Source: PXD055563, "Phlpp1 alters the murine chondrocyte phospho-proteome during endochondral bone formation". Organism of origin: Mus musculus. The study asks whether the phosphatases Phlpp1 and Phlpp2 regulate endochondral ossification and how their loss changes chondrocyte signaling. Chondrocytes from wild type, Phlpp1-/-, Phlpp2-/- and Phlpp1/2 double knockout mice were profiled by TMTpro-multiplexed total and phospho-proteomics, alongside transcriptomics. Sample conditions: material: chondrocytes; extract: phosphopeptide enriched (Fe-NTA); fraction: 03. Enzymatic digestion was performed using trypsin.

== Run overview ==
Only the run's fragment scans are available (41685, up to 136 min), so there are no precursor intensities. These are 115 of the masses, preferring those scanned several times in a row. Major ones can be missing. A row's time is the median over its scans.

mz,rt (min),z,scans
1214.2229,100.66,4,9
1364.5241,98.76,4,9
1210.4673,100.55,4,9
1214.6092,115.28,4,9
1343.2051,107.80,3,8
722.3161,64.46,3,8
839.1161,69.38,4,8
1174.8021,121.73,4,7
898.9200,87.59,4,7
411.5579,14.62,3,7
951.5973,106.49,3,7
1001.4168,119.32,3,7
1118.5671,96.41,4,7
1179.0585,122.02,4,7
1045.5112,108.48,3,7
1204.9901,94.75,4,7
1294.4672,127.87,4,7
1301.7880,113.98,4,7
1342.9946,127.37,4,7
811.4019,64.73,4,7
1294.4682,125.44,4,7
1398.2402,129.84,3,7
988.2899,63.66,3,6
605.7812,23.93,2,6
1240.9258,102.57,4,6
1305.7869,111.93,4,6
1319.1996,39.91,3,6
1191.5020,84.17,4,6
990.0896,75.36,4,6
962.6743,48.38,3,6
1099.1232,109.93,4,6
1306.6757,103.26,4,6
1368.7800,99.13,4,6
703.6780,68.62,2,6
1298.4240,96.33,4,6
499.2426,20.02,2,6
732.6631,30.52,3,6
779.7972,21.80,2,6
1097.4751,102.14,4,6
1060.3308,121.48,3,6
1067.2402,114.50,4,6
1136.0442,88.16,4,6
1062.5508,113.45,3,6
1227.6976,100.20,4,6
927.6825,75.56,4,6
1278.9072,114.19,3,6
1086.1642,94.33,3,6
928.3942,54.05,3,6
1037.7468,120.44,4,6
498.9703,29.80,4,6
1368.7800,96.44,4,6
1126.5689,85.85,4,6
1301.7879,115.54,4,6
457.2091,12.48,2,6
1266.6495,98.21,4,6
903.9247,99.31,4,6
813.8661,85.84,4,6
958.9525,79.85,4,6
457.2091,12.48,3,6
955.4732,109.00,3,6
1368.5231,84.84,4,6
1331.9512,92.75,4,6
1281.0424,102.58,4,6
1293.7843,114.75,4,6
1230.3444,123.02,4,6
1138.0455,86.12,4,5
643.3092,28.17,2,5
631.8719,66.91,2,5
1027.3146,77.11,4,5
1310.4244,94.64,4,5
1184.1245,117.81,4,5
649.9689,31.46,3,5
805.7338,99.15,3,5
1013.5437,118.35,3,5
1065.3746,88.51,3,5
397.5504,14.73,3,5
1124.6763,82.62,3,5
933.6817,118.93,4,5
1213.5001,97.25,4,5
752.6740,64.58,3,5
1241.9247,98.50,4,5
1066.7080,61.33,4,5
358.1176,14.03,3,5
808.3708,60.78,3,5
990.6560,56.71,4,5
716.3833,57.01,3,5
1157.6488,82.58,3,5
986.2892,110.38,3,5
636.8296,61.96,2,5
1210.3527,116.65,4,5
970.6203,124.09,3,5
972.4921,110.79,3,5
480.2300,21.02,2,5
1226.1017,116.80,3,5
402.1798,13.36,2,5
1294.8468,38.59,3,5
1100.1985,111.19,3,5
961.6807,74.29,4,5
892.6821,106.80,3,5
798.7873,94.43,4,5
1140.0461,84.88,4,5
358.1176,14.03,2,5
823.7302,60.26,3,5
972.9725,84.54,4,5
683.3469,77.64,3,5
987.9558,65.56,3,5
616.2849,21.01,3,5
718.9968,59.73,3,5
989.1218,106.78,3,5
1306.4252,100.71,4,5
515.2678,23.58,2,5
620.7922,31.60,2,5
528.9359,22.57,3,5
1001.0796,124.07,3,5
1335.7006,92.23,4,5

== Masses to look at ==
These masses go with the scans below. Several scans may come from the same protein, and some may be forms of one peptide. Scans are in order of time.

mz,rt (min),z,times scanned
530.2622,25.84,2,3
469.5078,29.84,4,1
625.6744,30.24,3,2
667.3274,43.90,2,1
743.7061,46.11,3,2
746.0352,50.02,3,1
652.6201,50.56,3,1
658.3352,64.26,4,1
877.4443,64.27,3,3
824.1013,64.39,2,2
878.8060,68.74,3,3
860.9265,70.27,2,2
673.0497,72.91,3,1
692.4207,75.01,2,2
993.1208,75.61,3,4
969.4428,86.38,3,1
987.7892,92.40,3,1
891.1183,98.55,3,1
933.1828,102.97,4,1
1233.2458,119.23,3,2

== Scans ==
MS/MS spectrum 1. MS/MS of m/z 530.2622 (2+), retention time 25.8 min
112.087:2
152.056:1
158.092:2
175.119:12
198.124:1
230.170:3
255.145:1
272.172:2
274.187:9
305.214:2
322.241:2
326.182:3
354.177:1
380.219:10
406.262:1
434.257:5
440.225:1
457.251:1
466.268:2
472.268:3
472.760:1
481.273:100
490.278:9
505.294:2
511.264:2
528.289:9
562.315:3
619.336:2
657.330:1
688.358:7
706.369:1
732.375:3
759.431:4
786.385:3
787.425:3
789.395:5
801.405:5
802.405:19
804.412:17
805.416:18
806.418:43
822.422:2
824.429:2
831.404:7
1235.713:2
ID: (+304.21)-EAGGS(+79.97)VR
How sure: 95%
Peak identities:
ion	m/z
precursor-H3PO4++	481.27
y(1)+	175.12
y(6)-H3PO4+	528.29
y(2)+	274.19
b(5)-H3PO4+	688.36
b(1)+	434.26
b(3)+	562.32
b(6)-H3PO4+	787.43
b(2)+	505.29
y(1)-NH3+	158.09
intact tag	305.21
b(4)+	619.34
Imm-R-NH3	112.09
a(1)+	406.26
y(5)-H3PO4+	457.25

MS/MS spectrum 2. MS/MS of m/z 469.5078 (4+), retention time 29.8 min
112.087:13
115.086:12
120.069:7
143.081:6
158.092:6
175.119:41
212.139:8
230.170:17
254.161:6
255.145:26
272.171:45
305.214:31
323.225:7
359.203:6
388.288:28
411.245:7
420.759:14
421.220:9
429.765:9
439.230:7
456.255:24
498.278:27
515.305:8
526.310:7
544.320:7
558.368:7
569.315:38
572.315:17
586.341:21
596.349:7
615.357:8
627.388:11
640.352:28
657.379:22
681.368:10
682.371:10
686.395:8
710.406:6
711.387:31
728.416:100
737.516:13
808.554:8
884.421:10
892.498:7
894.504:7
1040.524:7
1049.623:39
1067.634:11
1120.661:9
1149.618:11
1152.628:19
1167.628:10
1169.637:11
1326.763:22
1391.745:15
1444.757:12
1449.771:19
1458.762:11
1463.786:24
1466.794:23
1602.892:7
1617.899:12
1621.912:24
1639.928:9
ID: (+304.21)-K(+304.21)AGS(+79.97)DAAASRPR
How sure: 99%
Peak identities:
ion	m/z
y(7)+	728.42
y(2)+	272.17
y(1)+	175.12
b(5)-H3PO4+	1049.62
y(5)-NH3+	569.32
intact tag	305.21
y(7)-NH3+	711.39
y(6)-NH3+	640.35
y(4)-NH3+	498.28
y(2)-NH3+	255.15
y(6)+	657.38
y(5)+	586.34
b(1)+	737.52
Imm-R-NH3	112.09
internal AA-CO	115.09
b(6)-H3PO4+	1120.66
y(4)+	515.31
b(2)+	808.55
y(3)-NH3+	411.25
y(11)-H3PO4+	1040.52
b(7)-H3PO4++	596.35
y(2)-H2O+	254.16
y(1)-NH3+	158.09
internal AA	143.08
y(7)-H2O+	710.41

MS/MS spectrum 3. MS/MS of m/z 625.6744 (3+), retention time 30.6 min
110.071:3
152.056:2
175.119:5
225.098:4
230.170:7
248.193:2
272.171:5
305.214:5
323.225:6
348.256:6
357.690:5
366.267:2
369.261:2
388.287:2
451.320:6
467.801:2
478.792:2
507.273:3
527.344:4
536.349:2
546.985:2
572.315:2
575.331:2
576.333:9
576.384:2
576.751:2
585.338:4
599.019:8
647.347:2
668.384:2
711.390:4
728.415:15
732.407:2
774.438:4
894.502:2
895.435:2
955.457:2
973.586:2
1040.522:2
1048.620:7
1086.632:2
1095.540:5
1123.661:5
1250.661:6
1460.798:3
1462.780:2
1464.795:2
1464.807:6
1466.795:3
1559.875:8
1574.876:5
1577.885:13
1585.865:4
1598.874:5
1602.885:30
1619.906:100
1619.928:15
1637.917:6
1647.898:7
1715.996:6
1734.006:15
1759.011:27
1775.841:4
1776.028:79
Same neutral mass as scan 2, in a different charge state. The peaks in common include scan 2's y(1)+, y(2)+ and y(7)+.
ID: (+304.21)-K(+304.21)AGS(+79.97)DAAASRPR
How sure: 90%
Peak identities:
ion	m/z
y(7)+	728.42
y(1)+	175.12
y(2)+	272.17
intact tag	305.21
b(10)-H2O+	1585.87
y(7)-NH3+	711.39
b(1)++	369.26
b(4)-H3PO4++	467.80
y(11)-H3PO4+	1040.52

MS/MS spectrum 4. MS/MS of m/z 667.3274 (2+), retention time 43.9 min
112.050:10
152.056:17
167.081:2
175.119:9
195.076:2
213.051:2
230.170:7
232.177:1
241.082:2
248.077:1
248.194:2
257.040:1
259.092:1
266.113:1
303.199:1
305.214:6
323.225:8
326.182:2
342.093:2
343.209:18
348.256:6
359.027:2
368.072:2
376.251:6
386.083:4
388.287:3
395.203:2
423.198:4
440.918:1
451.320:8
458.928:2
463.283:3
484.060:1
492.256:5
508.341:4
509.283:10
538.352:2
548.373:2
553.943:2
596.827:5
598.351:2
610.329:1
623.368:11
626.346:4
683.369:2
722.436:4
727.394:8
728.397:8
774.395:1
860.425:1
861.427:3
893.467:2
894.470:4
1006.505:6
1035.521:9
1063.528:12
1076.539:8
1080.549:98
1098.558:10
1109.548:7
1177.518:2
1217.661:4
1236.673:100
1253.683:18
ID: (+304.21)-ASYTPS(+79.97)PAR
How sure: 90%
Peak identities:
ion	m/z
y(3)+	343.21
y(5)-H3PO4+	509.28
y(1)+	175.12
b(4)+	727.39
intact tag	305.21
b(1)+	376.25
a(1)+	348.26
b(3)+	626.35
b(2)+	463.28
a(3)+	598.35
y(3)-NH3+	326.18
b(6)-H3PO4+	893.47
y(6)-H3PO4+	610.33
y(8)-H3PO4+	860.43

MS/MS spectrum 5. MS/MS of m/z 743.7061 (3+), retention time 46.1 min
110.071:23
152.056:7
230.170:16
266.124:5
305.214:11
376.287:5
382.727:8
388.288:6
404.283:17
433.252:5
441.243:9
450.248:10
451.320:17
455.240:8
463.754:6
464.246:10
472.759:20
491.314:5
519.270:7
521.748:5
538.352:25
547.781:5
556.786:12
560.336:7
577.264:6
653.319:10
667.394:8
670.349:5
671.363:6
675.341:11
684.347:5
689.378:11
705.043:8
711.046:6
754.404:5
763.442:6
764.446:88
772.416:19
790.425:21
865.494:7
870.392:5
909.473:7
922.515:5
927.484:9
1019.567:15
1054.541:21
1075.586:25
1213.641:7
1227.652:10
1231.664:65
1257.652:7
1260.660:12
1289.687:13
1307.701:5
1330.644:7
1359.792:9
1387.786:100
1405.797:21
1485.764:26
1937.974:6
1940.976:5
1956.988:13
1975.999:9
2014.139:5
ID: (+304.21)-VSS(+79.97)ETHQGPGTPESK(+304.21)
How sure: 95%
Peak identities:
ion	m/z
y(4)+	764.45
y(2)+	538.35
Imm-H	110.07
b(5)-H3PO4+	790.43
y(1)+	451.32
b(1)+	404.28
y(7)+	1019.57
b(8)-H3PO4++	556.79
intact tag	305.21
b(4)-H3PO4+	689.38
b(6)-H3PO4++	464.25
b(6)-H3PO4+	927.48
y(3)+	667.39
y(4)++	382.73
b(3)-H3PO4+	560.34
y(5)+	865.49
precursor-H3PO4+++	711.05
y(10)++	671.36
b(7)++	577.26
b(11)-H3PO4++	684.35
y(6)+	922.52
b(2)+	491.31
a(1)+	376.29
b(5)-H2O+	870.39
y(5)++	433.25

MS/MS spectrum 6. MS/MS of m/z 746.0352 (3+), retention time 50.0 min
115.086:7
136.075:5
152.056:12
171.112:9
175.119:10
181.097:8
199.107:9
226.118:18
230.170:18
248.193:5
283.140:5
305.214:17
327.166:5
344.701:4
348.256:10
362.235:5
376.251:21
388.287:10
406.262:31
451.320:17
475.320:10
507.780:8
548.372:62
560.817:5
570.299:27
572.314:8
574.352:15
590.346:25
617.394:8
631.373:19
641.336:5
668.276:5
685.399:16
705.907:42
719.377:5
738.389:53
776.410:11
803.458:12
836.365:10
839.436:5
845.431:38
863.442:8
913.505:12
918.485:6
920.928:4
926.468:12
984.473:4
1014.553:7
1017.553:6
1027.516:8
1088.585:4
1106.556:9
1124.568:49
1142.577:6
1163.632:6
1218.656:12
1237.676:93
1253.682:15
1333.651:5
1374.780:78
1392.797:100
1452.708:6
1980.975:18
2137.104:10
ID: (+304.21)-TPAGGPQTPTSTPAPGS(+79.97)ATR
How sure: 75%
Other contenders: (+304.21)-TPAGGPQTPTSTPAPGSAT(+79.97)R (25%)
The site of the modification is ambiguous.
Peak identities under the best match:
ion	m/z
y(8)-H3PO4+	738.39
y(12)-H3PO4+	1124.57
b(1)+	406.26
y(6)-H3PO4+	570.30
b(4)+	631.37
internal PAG	226.12
intact tag	305.21
b(3)+	574.35
y(10)-H3PO4+	926.47
b(7)+	913.51
a(2)+	475.32
y(8)+	836.37
y(1)+	175.12
y(11)-H3PO4+	1027.52
b(8)+	1014.55
internal PQT	327.17
internal GPQ	283.14
y(6)+	668.28
y(9)-H3PO4+	839.44
y(7)-H3PO4+	641.34

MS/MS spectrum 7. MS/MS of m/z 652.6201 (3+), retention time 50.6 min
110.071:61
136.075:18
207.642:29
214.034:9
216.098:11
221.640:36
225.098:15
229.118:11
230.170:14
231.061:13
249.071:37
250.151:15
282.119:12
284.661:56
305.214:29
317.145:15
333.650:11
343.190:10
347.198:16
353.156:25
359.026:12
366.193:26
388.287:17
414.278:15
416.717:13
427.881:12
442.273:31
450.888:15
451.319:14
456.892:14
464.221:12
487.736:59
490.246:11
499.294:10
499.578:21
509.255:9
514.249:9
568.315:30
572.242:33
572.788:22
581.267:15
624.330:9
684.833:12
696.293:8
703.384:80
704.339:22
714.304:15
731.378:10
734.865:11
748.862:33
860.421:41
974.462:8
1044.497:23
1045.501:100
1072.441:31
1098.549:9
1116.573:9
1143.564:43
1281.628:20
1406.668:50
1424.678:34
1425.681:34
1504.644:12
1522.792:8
ID: (+304.21)-HGS(+79.97)YENAVHSGALDD
How sure: 99%
Peak identities:
ion	m/z
b(7)-H3PO4+	1045.50
Imm-H	110.07
b(6)-H3PO4++	487.74
b(3)-H3PO4++	284.66
b(5)-H3PO4+	860.42
y(2)+	249.07
b(1)++	221.64
b(11)-H3PO4+	1425.68
b(7)++	572.24
b(12)-H3PO4++	748.86
b(6)+	1072.44
b(1)+	442.27
b(3)-H3PO4+	568.32
intact tag	305.21
b(4)-H3PO4++	366.19
internal HSGA	353.16
b(8)-H3PO4++	572.79
b(9)-H3PO4+	1281.63
Imm-Y	136.08
b(2)++	250.15
y(7)+	714.30
internal HS	225.10
a(1)+	414.28
y(2)-H2O+	231.06
internal HSG	282.12
b(10)-H3PO4++	684.83
internal LD	229.12
internal SGA	216.10
b(3)++	333.65
b(2)+	499.29
b(4)-H3PO4+	731.38
y(7)-H2O+	696.29
b(6)-H3PO4+	974.46

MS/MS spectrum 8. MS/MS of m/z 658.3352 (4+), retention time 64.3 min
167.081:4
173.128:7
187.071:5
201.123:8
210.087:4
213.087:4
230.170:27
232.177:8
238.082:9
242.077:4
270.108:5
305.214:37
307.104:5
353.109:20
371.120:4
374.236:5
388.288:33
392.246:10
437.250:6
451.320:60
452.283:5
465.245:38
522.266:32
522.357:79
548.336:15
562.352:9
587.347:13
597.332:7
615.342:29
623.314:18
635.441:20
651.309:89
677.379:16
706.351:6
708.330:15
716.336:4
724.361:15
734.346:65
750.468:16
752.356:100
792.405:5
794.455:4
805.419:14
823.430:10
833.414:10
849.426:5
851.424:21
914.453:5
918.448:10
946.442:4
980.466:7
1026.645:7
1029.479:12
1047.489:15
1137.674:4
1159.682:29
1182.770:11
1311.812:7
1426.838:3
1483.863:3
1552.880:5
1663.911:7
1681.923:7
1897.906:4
ID: (+304.21)-C(+57.02)GETVES(+79.97)GDEK(+304.21)DLAK(+304.21)
How sure: 99%
Peak identities:
ion	m/z
b(4)+	752.36
b(3)+	651.31
y(2)+	522.36
b(4)-H2O+	734.35
y(1)+	451.32
b(1)+	465.25
intact tag	305.21
b(2)+	522.27
b(5)+	851.42
y(3)+	635.44
a(3)+	623.31
internal DEK(+304.21)	677.38
y(4)+	750.47
a(4)+	724.36
internal K(+304.21)D	548.34
y(5)+	1182.77
b(5)-H2O+	833.41
a(5)+	823.43
internal EK(+304.21)	562.35
internal TV	201.12
y(10)-H3PO4+	1681.92
internal TV-CO	173.13
y(6)+	1311.81
b(6)+	980.47
a(1)+	437.25
internal DEK(+304.21)D	792.41
internal GE	187.07
y(9)-H3PO4+	1552.88
b(12)-H3PO4+	1897.91
y(7)+	1426.84
y(8)+	1483.86

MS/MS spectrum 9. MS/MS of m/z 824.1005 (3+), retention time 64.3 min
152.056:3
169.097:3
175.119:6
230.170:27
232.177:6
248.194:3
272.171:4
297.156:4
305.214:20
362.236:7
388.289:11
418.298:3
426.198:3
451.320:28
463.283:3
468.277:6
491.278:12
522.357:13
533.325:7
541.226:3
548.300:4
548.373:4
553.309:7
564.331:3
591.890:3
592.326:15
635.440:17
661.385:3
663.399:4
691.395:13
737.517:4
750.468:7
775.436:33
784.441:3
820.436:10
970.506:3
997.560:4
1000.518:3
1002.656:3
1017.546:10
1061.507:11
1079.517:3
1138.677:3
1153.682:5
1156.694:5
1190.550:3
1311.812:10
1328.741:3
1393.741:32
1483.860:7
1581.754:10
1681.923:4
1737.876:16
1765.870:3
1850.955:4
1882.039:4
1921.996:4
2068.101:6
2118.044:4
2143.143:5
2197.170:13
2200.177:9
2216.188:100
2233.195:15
Relative to scan 8, the neutral mass is about 160.03 Da lighter. Recurring here: scan 8's y(1)+, y(2)+, y(3)+, y(4)+, y(6)+ and y(8)+. Shifted by that mass: scan 8's b(2)+ to 362.24 (b(1)+ here), b(3)+ to 491.28 (b(2)+ here), b(4)+ to 592.33 (b(3)+ here), b(5)+ to 691.40 (b(4)+ here), b(6)+ to 820.44 (b(5)+ here).
ID: (+304.21)-GETVES(+79.97)GDEK(+304.21)DLAK(+304.21)
How sure: 99%
Peak identities:
ion	m/z
y(1)+	451.32
intact tag	305.21
y(3)+	635.44
b(11)-H3PO4+	1737.88
b(3)+	592.33
b(4)+	691.40
y(2)+	522.36
b(2)+	491.28
b(8)-H3PO4+	1061.51
b(5)+	820.44
y(6)+	1311.81
y(8)+	1483.86
y(4)+	750.47
b(1)+	362.24
b(13)-H3PO4+	1922.00
a(4)+	663.40
b(12)-H3PO4+	1850.96
y(12)-H3PO4+	1882.04
y(10)-H3PO4+	1681.92
b(9)-H3PO4+	1190.55
a(3)+	564.33
a(2)+	463.28
y(5)++	591.89

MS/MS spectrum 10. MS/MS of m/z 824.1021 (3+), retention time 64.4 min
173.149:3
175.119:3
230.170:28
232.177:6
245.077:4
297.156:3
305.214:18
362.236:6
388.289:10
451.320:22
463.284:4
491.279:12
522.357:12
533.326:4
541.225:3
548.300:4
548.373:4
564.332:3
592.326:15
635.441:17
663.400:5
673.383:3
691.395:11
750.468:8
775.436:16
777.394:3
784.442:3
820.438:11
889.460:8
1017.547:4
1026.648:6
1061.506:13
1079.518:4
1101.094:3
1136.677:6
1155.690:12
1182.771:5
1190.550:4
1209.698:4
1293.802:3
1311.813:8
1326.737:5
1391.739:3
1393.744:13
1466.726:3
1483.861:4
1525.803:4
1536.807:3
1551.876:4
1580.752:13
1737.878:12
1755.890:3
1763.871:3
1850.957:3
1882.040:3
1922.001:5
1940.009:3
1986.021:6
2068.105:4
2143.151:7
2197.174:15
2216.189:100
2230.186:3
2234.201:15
The same precursor as scan 9 and at about the same time. The peaks in common include scan 9's b(4)+, b(5)+, y(1)+, y(2)+, y(3)+, y(4)+, y(6)+ and y(8)+.
ID: (+304.21)-GETVES(+79.97)GDEK(+304.21)DLAK(+304.21)
How sure: 99%
Peak identities:
ion	m/z
y(1)+	451.32
intact tag	305.21
y(3)+	635.44
b(3)+	592.33
b(8)-H3PO4+	1061.51
y(2)+	522.36
b(11)-H3PO4+	1737.88
b(2)+	491.28
b(4)+	691.40
b(5)+	820.44
y(4)+	750.47
b(6)-H3PO4+	889.46
y(6)+	1311.81
b(1)+	362.24
y(5)+	1182.77
b(13)-H3PO4+	1922.00
a(4)+	663.40
b(9)-H3PO4+	1190.55
y(8)+	1483.86
a(2)+	463.28
y(6)-H2O+	1293.80
y(12)-H3PO4+	1882.04
b(12)-H3PO4+	1850.96
a(3)+	564.33
b(4)-H2O+	673.38

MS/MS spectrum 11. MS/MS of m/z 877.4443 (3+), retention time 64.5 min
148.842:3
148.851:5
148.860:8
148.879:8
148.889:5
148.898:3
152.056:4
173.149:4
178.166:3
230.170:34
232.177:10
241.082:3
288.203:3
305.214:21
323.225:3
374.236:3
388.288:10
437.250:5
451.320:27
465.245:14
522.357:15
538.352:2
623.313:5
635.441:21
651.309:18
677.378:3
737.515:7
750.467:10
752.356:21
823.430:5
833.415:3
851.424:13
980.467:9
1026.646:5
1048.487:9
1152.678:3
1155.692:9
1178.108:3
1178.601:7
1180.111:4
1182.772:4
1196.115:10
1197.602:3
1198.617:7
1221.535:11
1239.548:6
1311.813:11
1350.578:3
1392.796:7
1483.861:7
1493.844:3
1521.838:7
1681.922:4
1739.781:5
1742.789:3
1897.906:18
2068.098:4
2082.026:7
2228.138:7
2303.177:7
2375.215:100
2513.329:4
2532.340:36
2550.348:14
The same neutral mass as scan 8, at another charge and at about the same time. Shared peaks include scan 8's b(6)+, y(1)+, y(2)+, y(3)+, y(4)+, y(5)+, y(6)+ and y(8)+.
ID: (+304.21)-C(+57.02)GETVES(+79.97)GDEK(+304.21)DLAK(+304.21)
How sure: 99%
Peak identities:
ion	m/z
y(1)+	451.32
intact tag	305.21
b(4)+	752.36
y(3)+	635.44
b(3)+	651.31
b(12)-H3PO4+	1897.91
y(2)+	522.36
b(1)+	465.25
b(5)+	851.42
y(6)+	1311.81
b(9)-H3PO4+	1221.54
y(4)+	750.47
b(6)+	980.47
y(8)+	1483.86
b(14)-H3PO4+	2082.03
a(1)+	437.25
a(3)+	623.31
a(5)+	823.43
y(14)-H3PO4+	2068.10
y(10)-H3PO4+	1681.92
y(5)+	1182.77
b(5)-H2O+	833.42
b(10)-H3PO4+	1350.58
internal DEK(+304.21)	677.38

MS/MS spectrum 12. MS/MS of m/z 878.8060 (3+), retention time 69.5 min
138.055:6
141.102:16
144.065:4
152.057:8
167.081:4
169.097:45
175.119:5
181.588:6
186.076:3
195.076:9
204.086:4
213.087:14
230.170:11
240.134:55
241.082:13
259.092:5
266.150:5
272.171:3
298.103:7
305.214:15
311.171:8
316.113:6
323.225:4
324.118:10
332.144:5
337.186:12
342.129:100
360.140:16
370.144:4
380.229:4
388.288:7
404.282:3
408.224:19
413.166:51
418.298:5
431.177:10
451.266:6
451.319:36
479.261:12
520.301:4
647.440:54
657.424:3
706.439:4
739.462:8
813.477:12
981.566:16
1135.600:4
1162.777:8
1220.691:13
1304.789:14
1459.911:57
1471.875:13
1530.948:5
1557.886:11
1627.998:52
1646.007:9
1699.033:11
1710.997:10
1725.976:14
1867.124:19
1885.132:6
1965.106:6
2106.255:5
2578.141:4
ID: (+42.01)-SETAPAAPAAPAPAEK(+304.21)T(+79.97)PVK(+304.21)
How sure: 99%
Peak identities:
ion	m/z
b(3)-H2O+	342.13
y(8)-H3PO4+	1459.91
internal APA	240.13
y(3)+	647.44
y(10)-H3PO4+	1628.00
b(4)-H2O+	413.17
internal AP	169.10
y(1)+	451.32
y(13)-H3PO4+	1867.12
internal PAAPA	408.22
internal AP-CO	141.10
b(3)+	360.14
intact tag	305.21
y(10)+	1725.98
b(2)-H2O+	241.08
internal PAAPAA	479.26
internal PAAP	337.19
y(8)+	1557.89
y(11)-H3PO4+	1699.03
b(4)+	431.18
y(5)-H3PO4+	1162.78
internal APAA	311.17
y(13)+	1965.11
b(2)+	259.09
a(3)+	332.14
internal PAP	266.15
y(9)-H3PO4+	1530.95
y(16)-H3PO4+	2106.26

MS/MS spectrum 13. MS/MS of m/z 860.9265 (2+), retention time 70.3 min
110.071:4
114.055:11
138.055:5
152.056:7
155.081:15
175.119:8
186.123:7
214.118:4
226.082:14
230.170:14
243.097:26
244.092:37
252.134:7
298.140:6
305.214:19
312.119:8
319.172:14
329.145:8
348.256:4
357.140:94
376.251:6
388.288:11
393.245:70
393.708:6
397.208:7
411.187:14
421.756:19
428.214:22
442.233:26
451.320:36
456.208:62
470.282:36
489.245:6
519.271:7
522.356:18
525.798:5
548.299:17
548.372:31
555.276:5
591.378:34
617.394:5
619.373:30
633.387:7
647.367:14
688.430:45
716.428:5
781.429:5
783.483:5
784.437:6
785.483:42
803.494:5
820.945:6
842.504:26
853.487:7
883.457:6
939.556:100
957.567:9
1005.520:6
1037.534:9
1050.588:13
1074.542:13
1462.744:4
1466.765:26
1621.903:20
ID: (+42.01)-AENVVEPGPPS(+79.97)AK(+304.21)
How sure: 99%
Peak identities:
ion	m/z
y(7)-H3PO4+	939.56
b(3)+	357.14
b(4)+	456.21
y(4)-H3PO4+	688.43
y(5)-H3PO4+	785.48
internal EN	244.09
y(1)+	451.32
y(7)-H3PO4++	470.28
y(3)-H3PO4+	591.38
y(6)-H3PO4+	842.50
b(2)+	243.10
a(4)+	428.21
y(6)-H3PO4++	421.76
intact tag	305.21
y(2)+	522.36
internal PG	155.08
internal EN-H2O	226.08
b(1)+	114.06
y(7)+	1037.53
a(3)+	329.15
internal PGP	252.13
y(7)++	519.27
internal NV-CO	186.12
y(5)+	883.46
b(5)+	555.28
internal NV	214.12

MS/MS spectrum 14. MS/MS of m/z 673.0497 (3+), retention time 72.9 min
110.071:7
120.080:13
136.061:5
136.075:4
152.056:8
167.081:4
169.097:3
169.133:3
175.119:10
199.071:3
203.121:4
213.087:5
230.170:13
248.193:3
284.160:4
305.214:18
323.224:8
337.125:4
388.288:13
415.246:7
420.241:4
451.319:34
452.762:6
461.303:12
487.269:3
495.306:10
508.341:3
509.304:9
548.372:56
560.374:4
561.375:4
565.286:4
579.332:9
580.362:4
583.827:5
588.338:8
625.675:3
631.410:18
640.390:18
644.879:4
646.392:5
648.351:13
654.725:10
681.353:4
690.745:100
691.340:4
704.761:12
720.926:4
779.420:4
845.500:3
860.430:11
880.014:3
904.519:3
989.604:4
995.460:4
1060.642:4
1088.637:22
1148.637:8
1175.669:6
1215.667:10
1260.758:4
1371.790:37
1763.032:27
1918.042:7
ID: (+304.21)-RVTENLASLT(+79.97)PK(+304.21)
How sure: 99%
Peak identities:
ion	m/z
y(2)+	548.37
b(10)-H3PO4+	1371.79
y(1)+	451.32
b(7)+	1088.64
y(3)-H3PO4+	631.41
precursor-H3PO4+++	640.39
intact tag	305.21
b(6)++	509.30
b(8)-H2O++	579.33
b(8)++	588.34
b(8)+	1175.67
b(5)++	452.76
a(7)+	1060.64
b(9)++	644.88
b(5)+	904.52

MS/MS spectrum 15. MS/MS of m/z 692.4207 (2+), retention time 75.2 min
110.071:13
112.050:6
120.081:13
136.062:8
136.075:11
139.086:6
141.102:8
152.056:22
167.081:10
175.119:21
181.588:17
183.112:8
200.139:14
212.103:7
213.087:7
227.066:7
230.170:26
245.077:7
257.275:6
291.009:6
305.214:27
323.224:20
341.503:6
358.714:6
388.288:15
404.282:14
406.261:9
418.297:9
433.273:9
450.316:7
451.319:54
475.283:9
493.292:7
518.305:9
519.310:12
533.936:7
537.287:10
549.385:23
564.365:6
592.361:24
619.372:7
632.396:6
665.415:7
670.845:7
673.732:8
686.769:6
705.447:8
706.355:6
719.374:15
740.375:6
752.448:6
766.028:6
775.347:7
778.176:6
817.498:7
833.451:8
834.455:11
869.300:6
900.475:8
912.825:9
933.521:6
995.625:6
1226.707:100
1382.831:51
ID: (+304.21)-VDISDVK(+304.21)
How sure: 99%
Peak identities:
ion	m/z
y(1)+	451.32
intact tag	305.21
b(1)+	404.28
b(2)+	519.31
b(5)+	834.46
y(5)++	433.27
y(3)+	665.42
b(6)+	933.52
b(3)+	632.40
y(4)+	752.45

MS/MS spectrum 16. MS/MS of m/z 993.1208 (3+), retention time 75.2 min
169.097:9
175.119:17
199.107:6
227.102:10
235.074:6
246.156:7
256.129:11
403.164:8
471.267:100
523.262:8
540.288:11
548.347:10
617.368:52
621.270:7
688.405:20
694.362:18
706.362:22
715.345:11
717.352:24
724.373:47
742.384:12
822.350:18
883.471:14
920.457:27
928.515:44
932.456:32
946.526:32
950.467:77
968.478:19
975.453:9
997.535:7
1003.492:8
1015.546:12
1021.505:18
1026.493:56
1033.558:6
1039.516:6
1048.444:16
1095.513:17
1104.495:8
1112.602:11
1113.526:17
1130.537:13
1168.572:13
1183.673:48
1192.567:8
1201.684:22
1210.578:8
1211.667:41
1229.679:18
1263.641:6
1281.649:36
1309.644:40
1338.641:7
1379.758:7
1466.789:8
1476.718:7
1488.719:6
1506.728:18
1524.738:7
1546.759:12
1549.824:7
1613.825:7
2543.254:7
ID: (+304.21)-SRS(+79.97)PVDSPVPASM(+15.99)FAPEPSS(+79.97)PGAAR
How sure: 95%
Peak identities:
ion	m/z
y(5)+	471.27
y(10)-H3PO4+	950.47
b(6)+	1026.49
b(3)-H3PO4+	617.37
y(8)-H3PO4+	724.37
b(6)-H3PO4+	928.52
b(9)-H3PO4+	1211.67
b(9)+	1309.64
a(9)+	1281.65
y(11)-H3PO4+	1021.51
y(8)+	822.35
b(7)-H2O+	1095.51
y(1)+	175.12
b(7)+	1113.53
y(10)+	1048.44
y(12)-H3PO4+	1168.57
b(12)-H2O+	1546.76
b(7)-H3PO4+	1015.55
b(8)-H3PO4+	1112.60
b(3)+	715.35
internal PAS	256.13
y(6)-H3PO4+	540.29
b(2)+	548.35
internal PE	227.10
internal PA	169.10
y(8)-NH3++	403.16
b(8)+	1210.58
b(8)-H2O+	1192.57
b(12)-H3PO4+	1466.79
y(2)+	246.16
b(11)-H3PO4+	1379.76
internal PASM(+15.99)FA	621.27
b(13)-H3PO4+	1613.83
internal PE-CO	199.11
internal SM(+15.99)	235.07

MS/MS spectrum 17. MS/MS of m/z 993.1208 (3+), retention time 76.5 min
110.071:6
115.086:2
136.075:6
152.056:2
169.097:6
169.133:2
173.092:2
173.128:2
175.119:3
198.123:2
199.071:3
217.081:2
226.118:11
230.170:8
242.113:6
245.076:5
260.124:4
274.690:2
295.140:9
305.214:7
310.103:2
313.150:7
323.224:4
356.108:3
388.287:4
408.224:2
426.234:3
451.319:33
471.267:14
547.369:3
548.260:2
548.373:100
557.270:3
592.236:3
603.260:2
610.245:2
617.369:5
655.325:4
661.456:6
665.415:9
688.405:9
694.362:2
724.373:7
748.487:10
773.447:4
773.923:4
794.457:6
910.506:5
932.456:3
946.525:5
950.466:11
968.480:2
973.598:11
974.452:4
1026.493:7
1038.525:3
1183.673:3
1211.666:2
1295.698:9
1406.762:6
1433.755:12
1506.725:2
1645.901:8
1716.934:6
ID: (+304.21)-SRS(+79.97)PVDSPVPASM(+15.99)FAPEPSS(+79.97)PGAAR
How sure: 35%
Other contenders: (+304.21)-SRSPVDS(+79.97)PVPASM(+15.99)FAPEPSS(+79.97)PGAAR (35%); (+304.21)-SRS(+79.97)PVDSPVPASM(+15.99)FAPEPS(+79.97)SPGAAR (5%); anything else (25%)
The site of the modification is ambiguous.
Peak identities under the best match:
ion	m/z
y(5)+	471.27
y(10)-H3PO4+	950.47
b(6)+	1026.49
intact tag	305.21
y(8)-H3PO4+	724.37
b(3)-H3PO4+	617.37
b(9)++	655.33
y(1)+	175.12
b(7)++	557.27
b(9)-H3PO4+	1211.67
b(7)-H2O++	548.26

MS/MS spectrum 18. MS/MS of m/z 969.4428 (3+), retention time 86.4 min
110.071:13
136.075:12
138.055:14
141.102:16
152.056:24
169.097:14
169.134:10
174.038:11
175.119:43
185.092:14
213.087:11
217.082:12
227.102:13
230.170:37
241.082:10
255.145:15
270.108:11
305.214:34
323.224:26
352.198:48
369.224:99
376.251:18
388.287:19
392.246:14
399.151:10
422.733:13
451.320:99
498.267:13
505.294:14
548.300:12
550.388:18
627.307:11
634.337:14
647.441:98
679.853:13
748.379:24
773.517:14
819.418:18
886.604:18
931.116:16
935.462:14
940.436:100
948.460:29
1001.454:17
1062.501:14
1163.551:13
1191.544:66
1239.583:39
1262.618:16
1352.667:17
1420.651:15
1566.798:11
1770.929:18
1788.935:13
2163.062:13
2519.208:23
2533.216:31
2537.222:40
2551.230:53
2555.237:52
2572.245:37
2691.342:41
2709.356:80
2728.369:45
ID: (+304.21)-SSS(+79.97)ARS(+79.97)GGGELTLGLEPSEEEPPR
How sure: 45%
Other contenders: (+304.21)-SS(+79.97)SARS(+79.97)GGGELTLGLEPSEEEPPR (25%); (+304.21)-SSS(+79.97)ARSGGGELT(+79.97)LGLEPSEEEPPR (5%); anything else (25%)
The site of the modification is ambiguous.
Peak identities under the best match:
ion	m/z
y(8)+	940.44
y(3)+	369.22
y(3)-NH3+	352.20
y(1)+	175.12
y(11)+	1239.58
intact tag	305.21
y(12)+	1352.67
y(2)-NH3+	255.15
b(1)+	392.25
y(21)-H3PO4+	2163.06
y(4)+	498.27
b(3)-H3PO4+	548.30
y(14)+	1566.80
y(5)+	627.31

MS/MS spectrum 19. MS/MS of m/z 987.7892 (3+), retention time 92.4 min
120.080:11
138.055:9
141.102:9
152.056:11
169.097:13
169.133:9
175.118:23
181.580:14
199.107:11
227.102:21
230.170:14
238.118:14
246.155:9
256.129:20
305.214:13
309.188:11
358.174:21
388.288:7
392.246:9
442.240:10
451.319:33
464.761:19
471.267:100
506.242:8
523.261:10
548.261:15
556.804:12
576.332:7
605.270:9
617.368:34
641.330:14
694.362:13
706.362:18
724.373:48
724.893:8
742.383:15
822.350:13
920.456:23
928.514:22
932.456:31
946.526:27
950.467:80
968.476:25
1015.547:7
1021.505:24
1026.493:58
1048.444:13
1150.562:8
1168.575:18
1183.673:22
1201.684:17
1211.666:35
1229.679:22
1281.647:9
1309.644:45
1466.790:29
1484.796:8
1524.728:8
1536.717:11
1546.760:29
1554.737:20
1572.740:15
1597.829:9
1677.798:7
Against scan 16, the neutral mass is about 15.99 Da lighter. The peaks in common include scan 16's b(6)+, b(9)+, y(1)+, y(2)+, y(5)+, y(8)+ and y(10)+.
ID: (+304.21)-SRS(+79.97)PVDSPVPASMFAPEPSS(+79.97)PGAAR
How sure: 90%
Other contenders: (+304.21)-SRS(+79.97)PVDSPVPASMFAPEPS(+79.97)SPGAAR (10%)
The site of the modification is ambiguous.
Peak identities under the best match:
ion	m/z
y(5)+	471.27
y(10)-H3PO4+	950.47
b(6)+	1026.49
y(8)-H3PO4+	724.37
b(9)+	1309.64
b(9)-H3PO4+	1211.67
b(3)-H3PO4+	617.37
b(12)-H3PO4+	1466.79
b(12)-H2O+	1546.76
y(11)-H3PO4+	1021.51
y(1)+	175.12
b(6)-H3PO4+	928.51
internal PE	227.10
b(3)++	358.17
y(16)-H3PO4+	1554.74
internal PAS	256.13
b(6)-H3PO4++	464.76
y(12)-H3PO4+	1168.58
b(7)-H2O++	548.26
internal PAS-H2O	238.12
y(8)+	822.35
internal PA	169.10
y(10)+	1048.44
intact tag	305.21
b(8)-H3PO4++	556.80
b(3)-H3PO4++	309.19
internal PE-CO	199.11
Imm-F	120.08
y(2)+	246.16
b(13)-H3PO4+	1597.83
internal PA-CO	141.10
internal PASMFA	605.27
b(1)+	392.25
a(9)+	1281.65
b(7)-H3PO4+	1015.55
b(13)-H2O+	1677.80

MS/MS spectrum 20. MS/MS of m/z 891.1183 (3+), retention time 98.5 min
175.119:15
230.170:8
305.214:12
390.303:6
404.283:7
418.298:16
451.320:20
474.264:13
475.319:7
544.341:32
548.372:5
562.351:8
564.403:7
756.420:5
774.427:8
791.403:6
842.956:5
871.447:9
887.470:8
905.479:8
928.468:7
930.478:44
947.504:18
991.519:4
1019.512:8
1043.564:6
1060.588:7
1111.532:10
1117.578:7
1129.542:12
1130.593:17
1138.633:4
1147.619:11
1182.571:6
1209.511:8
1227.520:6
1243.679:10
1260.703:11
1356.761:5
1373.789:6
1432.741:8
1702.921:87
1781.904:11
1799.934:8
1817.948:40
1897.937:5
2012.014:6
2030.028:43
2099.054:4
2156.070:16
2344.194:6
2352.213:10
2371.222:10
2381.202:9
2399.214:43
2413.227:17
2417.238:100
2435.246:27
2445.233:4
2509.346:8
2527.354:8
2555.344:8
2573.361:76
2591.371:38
ID: (+304.21)-LGS(+79.97)PDDGNSALLSLPGYRPTTR
How sure: 98%
Peak identities:
ion	m/z
y(16)+	1702.92
y(8)-NH3+	930.48
y(19)+	2030.03
y(17)+	1817.95
b(3)-H3PO4+	544.34
y(8)+	947.50
y(10)-NH3+	1130.59
b(1)+	418.30
y(21)-H3PO4+	2156.07
y(1)+	175.12
y(4)+	474.26
intact tag	305.21
b(9)-H3PO4+	1129.54
y(11)+	1260.70
y(10)+	1147.62
y(11)-NH3+	1243.68
b(6)-H3PO4+	871.45
y(17)-H2O+	1799.93
b(9)-H2O+	1209.51
b(2)+	475.32
y(9)+	1060.59
b(7)-H3PO4+	928.47
y(12)+	1373.79
y(19)-H2O+	2012.01
a(1)+	390.30
y(9)-NH3+	1043.56
b(9)+	1227.52
y(16)-H2O++	842.96
b(5)-H3PO4+	756.42
y(12)-NH3+	1356.76
y(20)-H3PO4+	2099.05

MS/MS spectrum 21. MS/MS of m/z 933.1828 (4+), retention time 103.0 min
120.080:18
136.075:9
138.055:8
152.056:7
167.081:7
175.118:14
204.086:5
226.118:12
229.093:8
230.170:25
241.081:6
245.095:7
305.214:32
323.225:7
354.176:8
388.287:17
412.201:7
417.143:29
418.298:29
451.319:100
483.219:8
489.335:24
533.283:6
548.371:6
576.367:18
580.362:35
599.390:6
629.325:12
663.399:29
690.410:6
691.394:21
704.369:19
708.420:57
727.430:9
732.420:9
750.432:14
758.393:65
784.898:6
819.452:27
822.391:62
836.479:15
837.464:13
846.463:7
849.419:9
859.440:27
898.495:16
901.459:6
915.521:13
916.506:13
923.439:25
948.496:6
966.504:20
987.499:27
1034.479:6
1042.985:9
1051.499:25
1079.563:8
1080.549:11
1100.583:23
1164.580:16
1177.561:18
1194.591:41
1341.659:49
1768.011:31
ID: (+304.21)-IASSSSENNFLSGS(+79.97)PSSPM(+15.99)GDILQTPQFQM(+15.99)R
How sure: 40%
Other contenders: (+304.21)-IASSSSENNFLSGSPSS(+79.97)PM(+15.99)GDILQTPQFQM(+15.99)R (40%); (+304.21)-IASSSSENNFLS(+79.97)GSPSSPM(+15.99)GDILQTPQFQM(+15.99)R (10%); (+304.21)-IASSSSENNFLSGSPS(+79.97)SPM(+15.99)GDILQTPQFQM(+15.99)R (10%)
The site of the modification is ambiguous.
Peak identities under the best match:
ion	m/z
y(6)-CH4SO+	758.39
y(6)+	822.39
b(10)+	1341.66
b(9)+	1194.59
intact tag	305.21
internal PM(+15.99)GD	417.14
b(1)+	418.30
b(4)+	663.40
y(8)-CH4SO+	987.50
y(7)-CH4SO+	859.44
b(6)-H2O+	819.45
y(8)+	1051.50
y(7)+	923.44
b(2)+	489.34
y(9)-CH4SO+	1100.58
b(7)+	966.50
b(9)-NH3+	1177.56
b(3)+	576.37
Imm-F	120.08
y(9)+	1164.58
b(5)+	750.43
y(1)+	175.12
b(6)+	837.46
b(8)+	1080.55
b(5)-H2O+	732.42
a(3)+	548.37
y(4)-CH4SO+	533.28
b(7)-H2O+	948.50
y(8)-NH3+	1034.48

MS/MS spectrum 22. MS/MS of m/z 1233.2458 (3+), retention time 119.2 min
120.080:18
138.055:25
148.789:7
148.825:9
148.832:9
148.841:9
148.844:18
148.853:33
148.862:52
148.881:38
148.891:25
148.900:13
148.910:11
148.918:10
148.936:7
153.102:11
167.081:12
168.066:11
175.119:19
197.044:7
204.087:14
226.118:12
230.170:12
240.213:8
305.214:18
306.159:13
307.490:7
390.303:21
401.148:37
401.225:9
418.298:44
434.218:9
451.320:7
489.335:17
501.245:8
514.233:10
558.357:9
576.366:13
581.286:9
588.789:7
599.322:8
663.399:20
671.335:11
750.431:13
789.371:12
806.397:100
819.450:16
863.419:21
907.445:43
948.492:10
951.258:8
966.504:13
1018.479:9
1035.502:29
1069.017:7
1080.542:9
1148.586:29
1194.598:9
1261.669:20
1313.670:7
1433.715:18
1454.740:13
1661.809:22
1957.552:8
ID: (+304.21)-IASSSSENNFLSGSPSS(+79.97)PMGDILQTPQFQMR
How sure: 45%
Other contenders: (+304.21)-IASSSSENNFLSGS(+79.97)PSSPMGDILQTPQFQMR (35%); (+304.21)-IASSSSENNFLSGSPS(+79.97)SPMGDILQTPQFQMR (10%); (+304.21)-IASSSSENNFLS(+79.97)GSPSSPMGDILQTPQFQMR (5%)
The site of the modification is ambiguous.
Peak identities under the best match:
ion	m/z
y(6)+	806.40
b(1)+	418.30
y(7)+	907.45
internal PMGD	401.15
y(8)+	1035.50
y(9)+	1148.59
y(14)+	1661.81
a(1)+	390.30
y(10)+	1261.67
b(4)+	663.40
y(1)+	175.12
Imm-F	120.08
y(12)+	1433.72
intact tag	305.21
b(2)+	489.34
b(6)-H2O+	819.45
b(11)+	1454.74
b(7)+	966.50
b(3)+	576.37
y(2)+	306.16
b(5)+	750.43
y(6)-NH3+	789.37
internal PQ	226.12
internal PMGDI	514.23
b(7)-H2O+	948.49
y(3)+	434.22
y(4)+	581.29
b(3)-H2O+	558.36
y(8)-NH3+	1018.48
b(9)+	1194.60
b(8)+	1080.54
internal PQFQ	501.25

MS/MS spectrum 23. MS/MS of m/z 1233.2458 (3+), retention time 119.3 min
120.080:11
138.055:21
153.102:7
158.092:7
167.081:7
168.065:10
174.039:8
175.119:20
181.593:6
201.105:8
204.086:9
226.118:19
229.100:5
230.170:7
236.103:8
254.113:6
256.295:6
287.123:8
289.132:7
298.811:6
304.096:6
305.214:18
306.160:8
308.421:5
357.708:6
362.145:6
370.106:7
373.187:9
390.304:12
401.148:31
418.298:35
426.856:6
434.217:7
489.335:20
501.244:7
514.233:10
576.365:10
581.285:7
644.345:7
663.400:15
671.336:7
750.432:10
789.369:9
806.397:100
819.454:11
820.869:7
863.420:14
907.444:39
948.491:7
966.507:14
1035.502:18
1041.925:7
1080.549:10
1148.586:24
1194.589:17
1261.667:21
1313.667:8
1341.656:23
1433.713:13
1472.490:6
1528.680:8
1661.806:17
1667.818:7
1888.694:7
ID: (+304.21)-IASSSSENNFLSGS(+79.97)PSSPMGDILQTPQFQMR
How sure: 45%
Other contenders: (+304.21)-IASSSSENNFLSGSPSS(+79.97)PMGDILQTPQFQMR (35%); (+304.21)-IASSSSENNFLS(+79.97)GSPSSPMGDILQTPQFQMR (10%); (+304.21)-IASSSSENNFLSGSPS(+79.97)SPMGDILQTPQFQMR (5%)
The site of the modification is ambiguous.
Peak identities under the best match:
ion	m/z
y(6)+	806.40
y(7)+	907.44
b(1)+	418.30
internal PMGD	401.15
y(9)+	1148.59
b(10)+	1341.66
y(10)+	1261.67
y(1)+	175.12
b(2)+	489.34
internal PQ	226.12
intact tag	305.21
y(8)+	1035.50
b(9)+	1194.59
y(14)+	1661.81
b(4)+	663.40
b(7)+	966.51
y(12)+	1433.71
a(1)+	390.30
Imm-F	120.08
b(6)-H2O+	819.45
internal PMGDI	514.23
b(5)+	750.43
b(3)+	576.37
b(8)+	1080.55
internal PQF	373.19
y(6)-NH3+	789.37
internal PM-CO	201.11
y(2)+	306.16
a(10)+	1313.67
b(14)-H3PO4+	1667.82
internal PQFQ	501.24
y(4)+	581.29
b(7)-H2O+	948.49
y(1)-NH3+	158.09
y(3)+	434.22
y(2)-NH3+	289.13
internal MGD	304.10
internal PM	229.10

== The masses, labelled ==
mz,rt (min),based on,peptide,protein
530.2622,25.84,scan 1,(+304.21)-EAGGS(+79.97)VR,Rrp15
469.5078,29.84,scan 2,(+304.21)-K(+304.21)AGS(+79.97)DAAASRPR,Rpl6
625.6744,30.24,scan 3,(+304.21)-K(+304.21)AGS(+79.97)DAAASRPR,Rpl6
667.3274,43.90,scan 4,(+304.21)-ASYTPS(+79.97)PAR,Ess2
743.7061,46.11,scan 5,(+304.21)-VSS(+79.97)ETHQGPGTPESK(+304.21),Numa1
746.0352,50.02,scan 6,(+304.21)-TPAGGPQTPTSTPAPGS(+79.97)ATR (site uncertain),Ess2
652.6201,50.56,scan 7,(+304.21)-HGS(+79.97)YENAVHSGALDD,Tcp1
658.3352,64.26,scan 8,(+304.21)-C(+57.02)GETVES(+79.97)GDEK(+304.21)DLAK(+304.21),Dbr1
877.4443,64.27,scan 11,(+304.21)-C(+57.02)GETVES(+79.97)GDEK(+304.21)DLAK(+304.21),Dbr1
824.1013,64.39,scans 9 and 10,(+304.21)-GETVES(+79.97)GDEK(+304.21)DLAK(+304.21),Dbr1
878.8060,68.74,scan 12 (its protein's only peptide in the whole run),(+42.01)-SETAPAAPAAPAPAEK(+304.21)T(+79.97)PVK(+304.21),H1-4 (rests on one peptide)
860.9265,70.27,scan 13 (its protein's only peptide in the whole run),(+42.01)-AENVVEPGPPS(+79.97)AK(+304.21),Ep300 (rests on one peptide)
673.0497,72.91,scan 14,(+304.21)-RVTENLASLT(+79.97)PK(+304.21),Ess2
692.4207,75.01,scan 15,(+304.21)-VDISDVK(+304.21),Rpl6
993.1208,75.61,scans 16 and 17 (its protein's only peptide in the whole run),(+304.21)-SRS(+79.97)PVDSPVPASM(+15.99)FAPEPSS(+79.97)PGAAR,Gtpbp1 (rests on one peptide)
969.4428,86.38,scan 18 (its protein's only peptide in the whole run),(+304.21)-SSS(+79.97)ARS(+79.97)GGGELTLGLEPSEEEPPR (only a guess),"Erbb2, if the peptide is right (rests on one peptide)"
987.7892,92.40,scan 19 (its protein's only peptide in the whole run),(+304.21)-SRS(+79.97)PVDSPVPASMFAPEPSS(+79.97)PGAAR (site uncertain),Gtpbp1 (rests on one peptide)
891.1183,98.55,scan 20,(+304.21)-LGS(+79.97)PDDGNSALLSLPGYRPTTR,Numa1
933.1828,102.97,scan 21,(+304.21)-IASSSSENNFLSGS(+79.97)PSSPM(+15.99)GDILQTPQFQM(+15.99)R (site uncertain),Numa1
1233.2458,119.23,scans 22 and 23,(+304.21)-IASSSSENNFLSGS(+79.97)PSSPMGDILQTPQFQMR (site uncertain),Numa1

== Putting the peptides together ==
- Scans 2, 3 and 15: 2 peptides of Large ribosomal subunit protein eL6 (Rpl6, P47911). These scans cover residues 18-29 and 209-215 of its 296 residues.
- Scans 4, 6 and 14: 3 peptides of Splicing factor ESS-2 homolog (Ess2, O70279). These scans cover residues 380-391, 419-427 and 433-452 of its 479 residues.
- Scans 5, 20, 21, 22 and 23: 3 peptides of Nuclear mitotic apparatus protein 1 (Numa1, E9Q7G0). These scans cover residues 185-215, 1842-1863 and 1972-1986 of its 2094 residues.
- Scans 8, 9, 10 and 11: 2 peptides of Lariat debranching enzyme (Dbr1, Q923B1). These scans cover residues 499-513 of its 550 residues.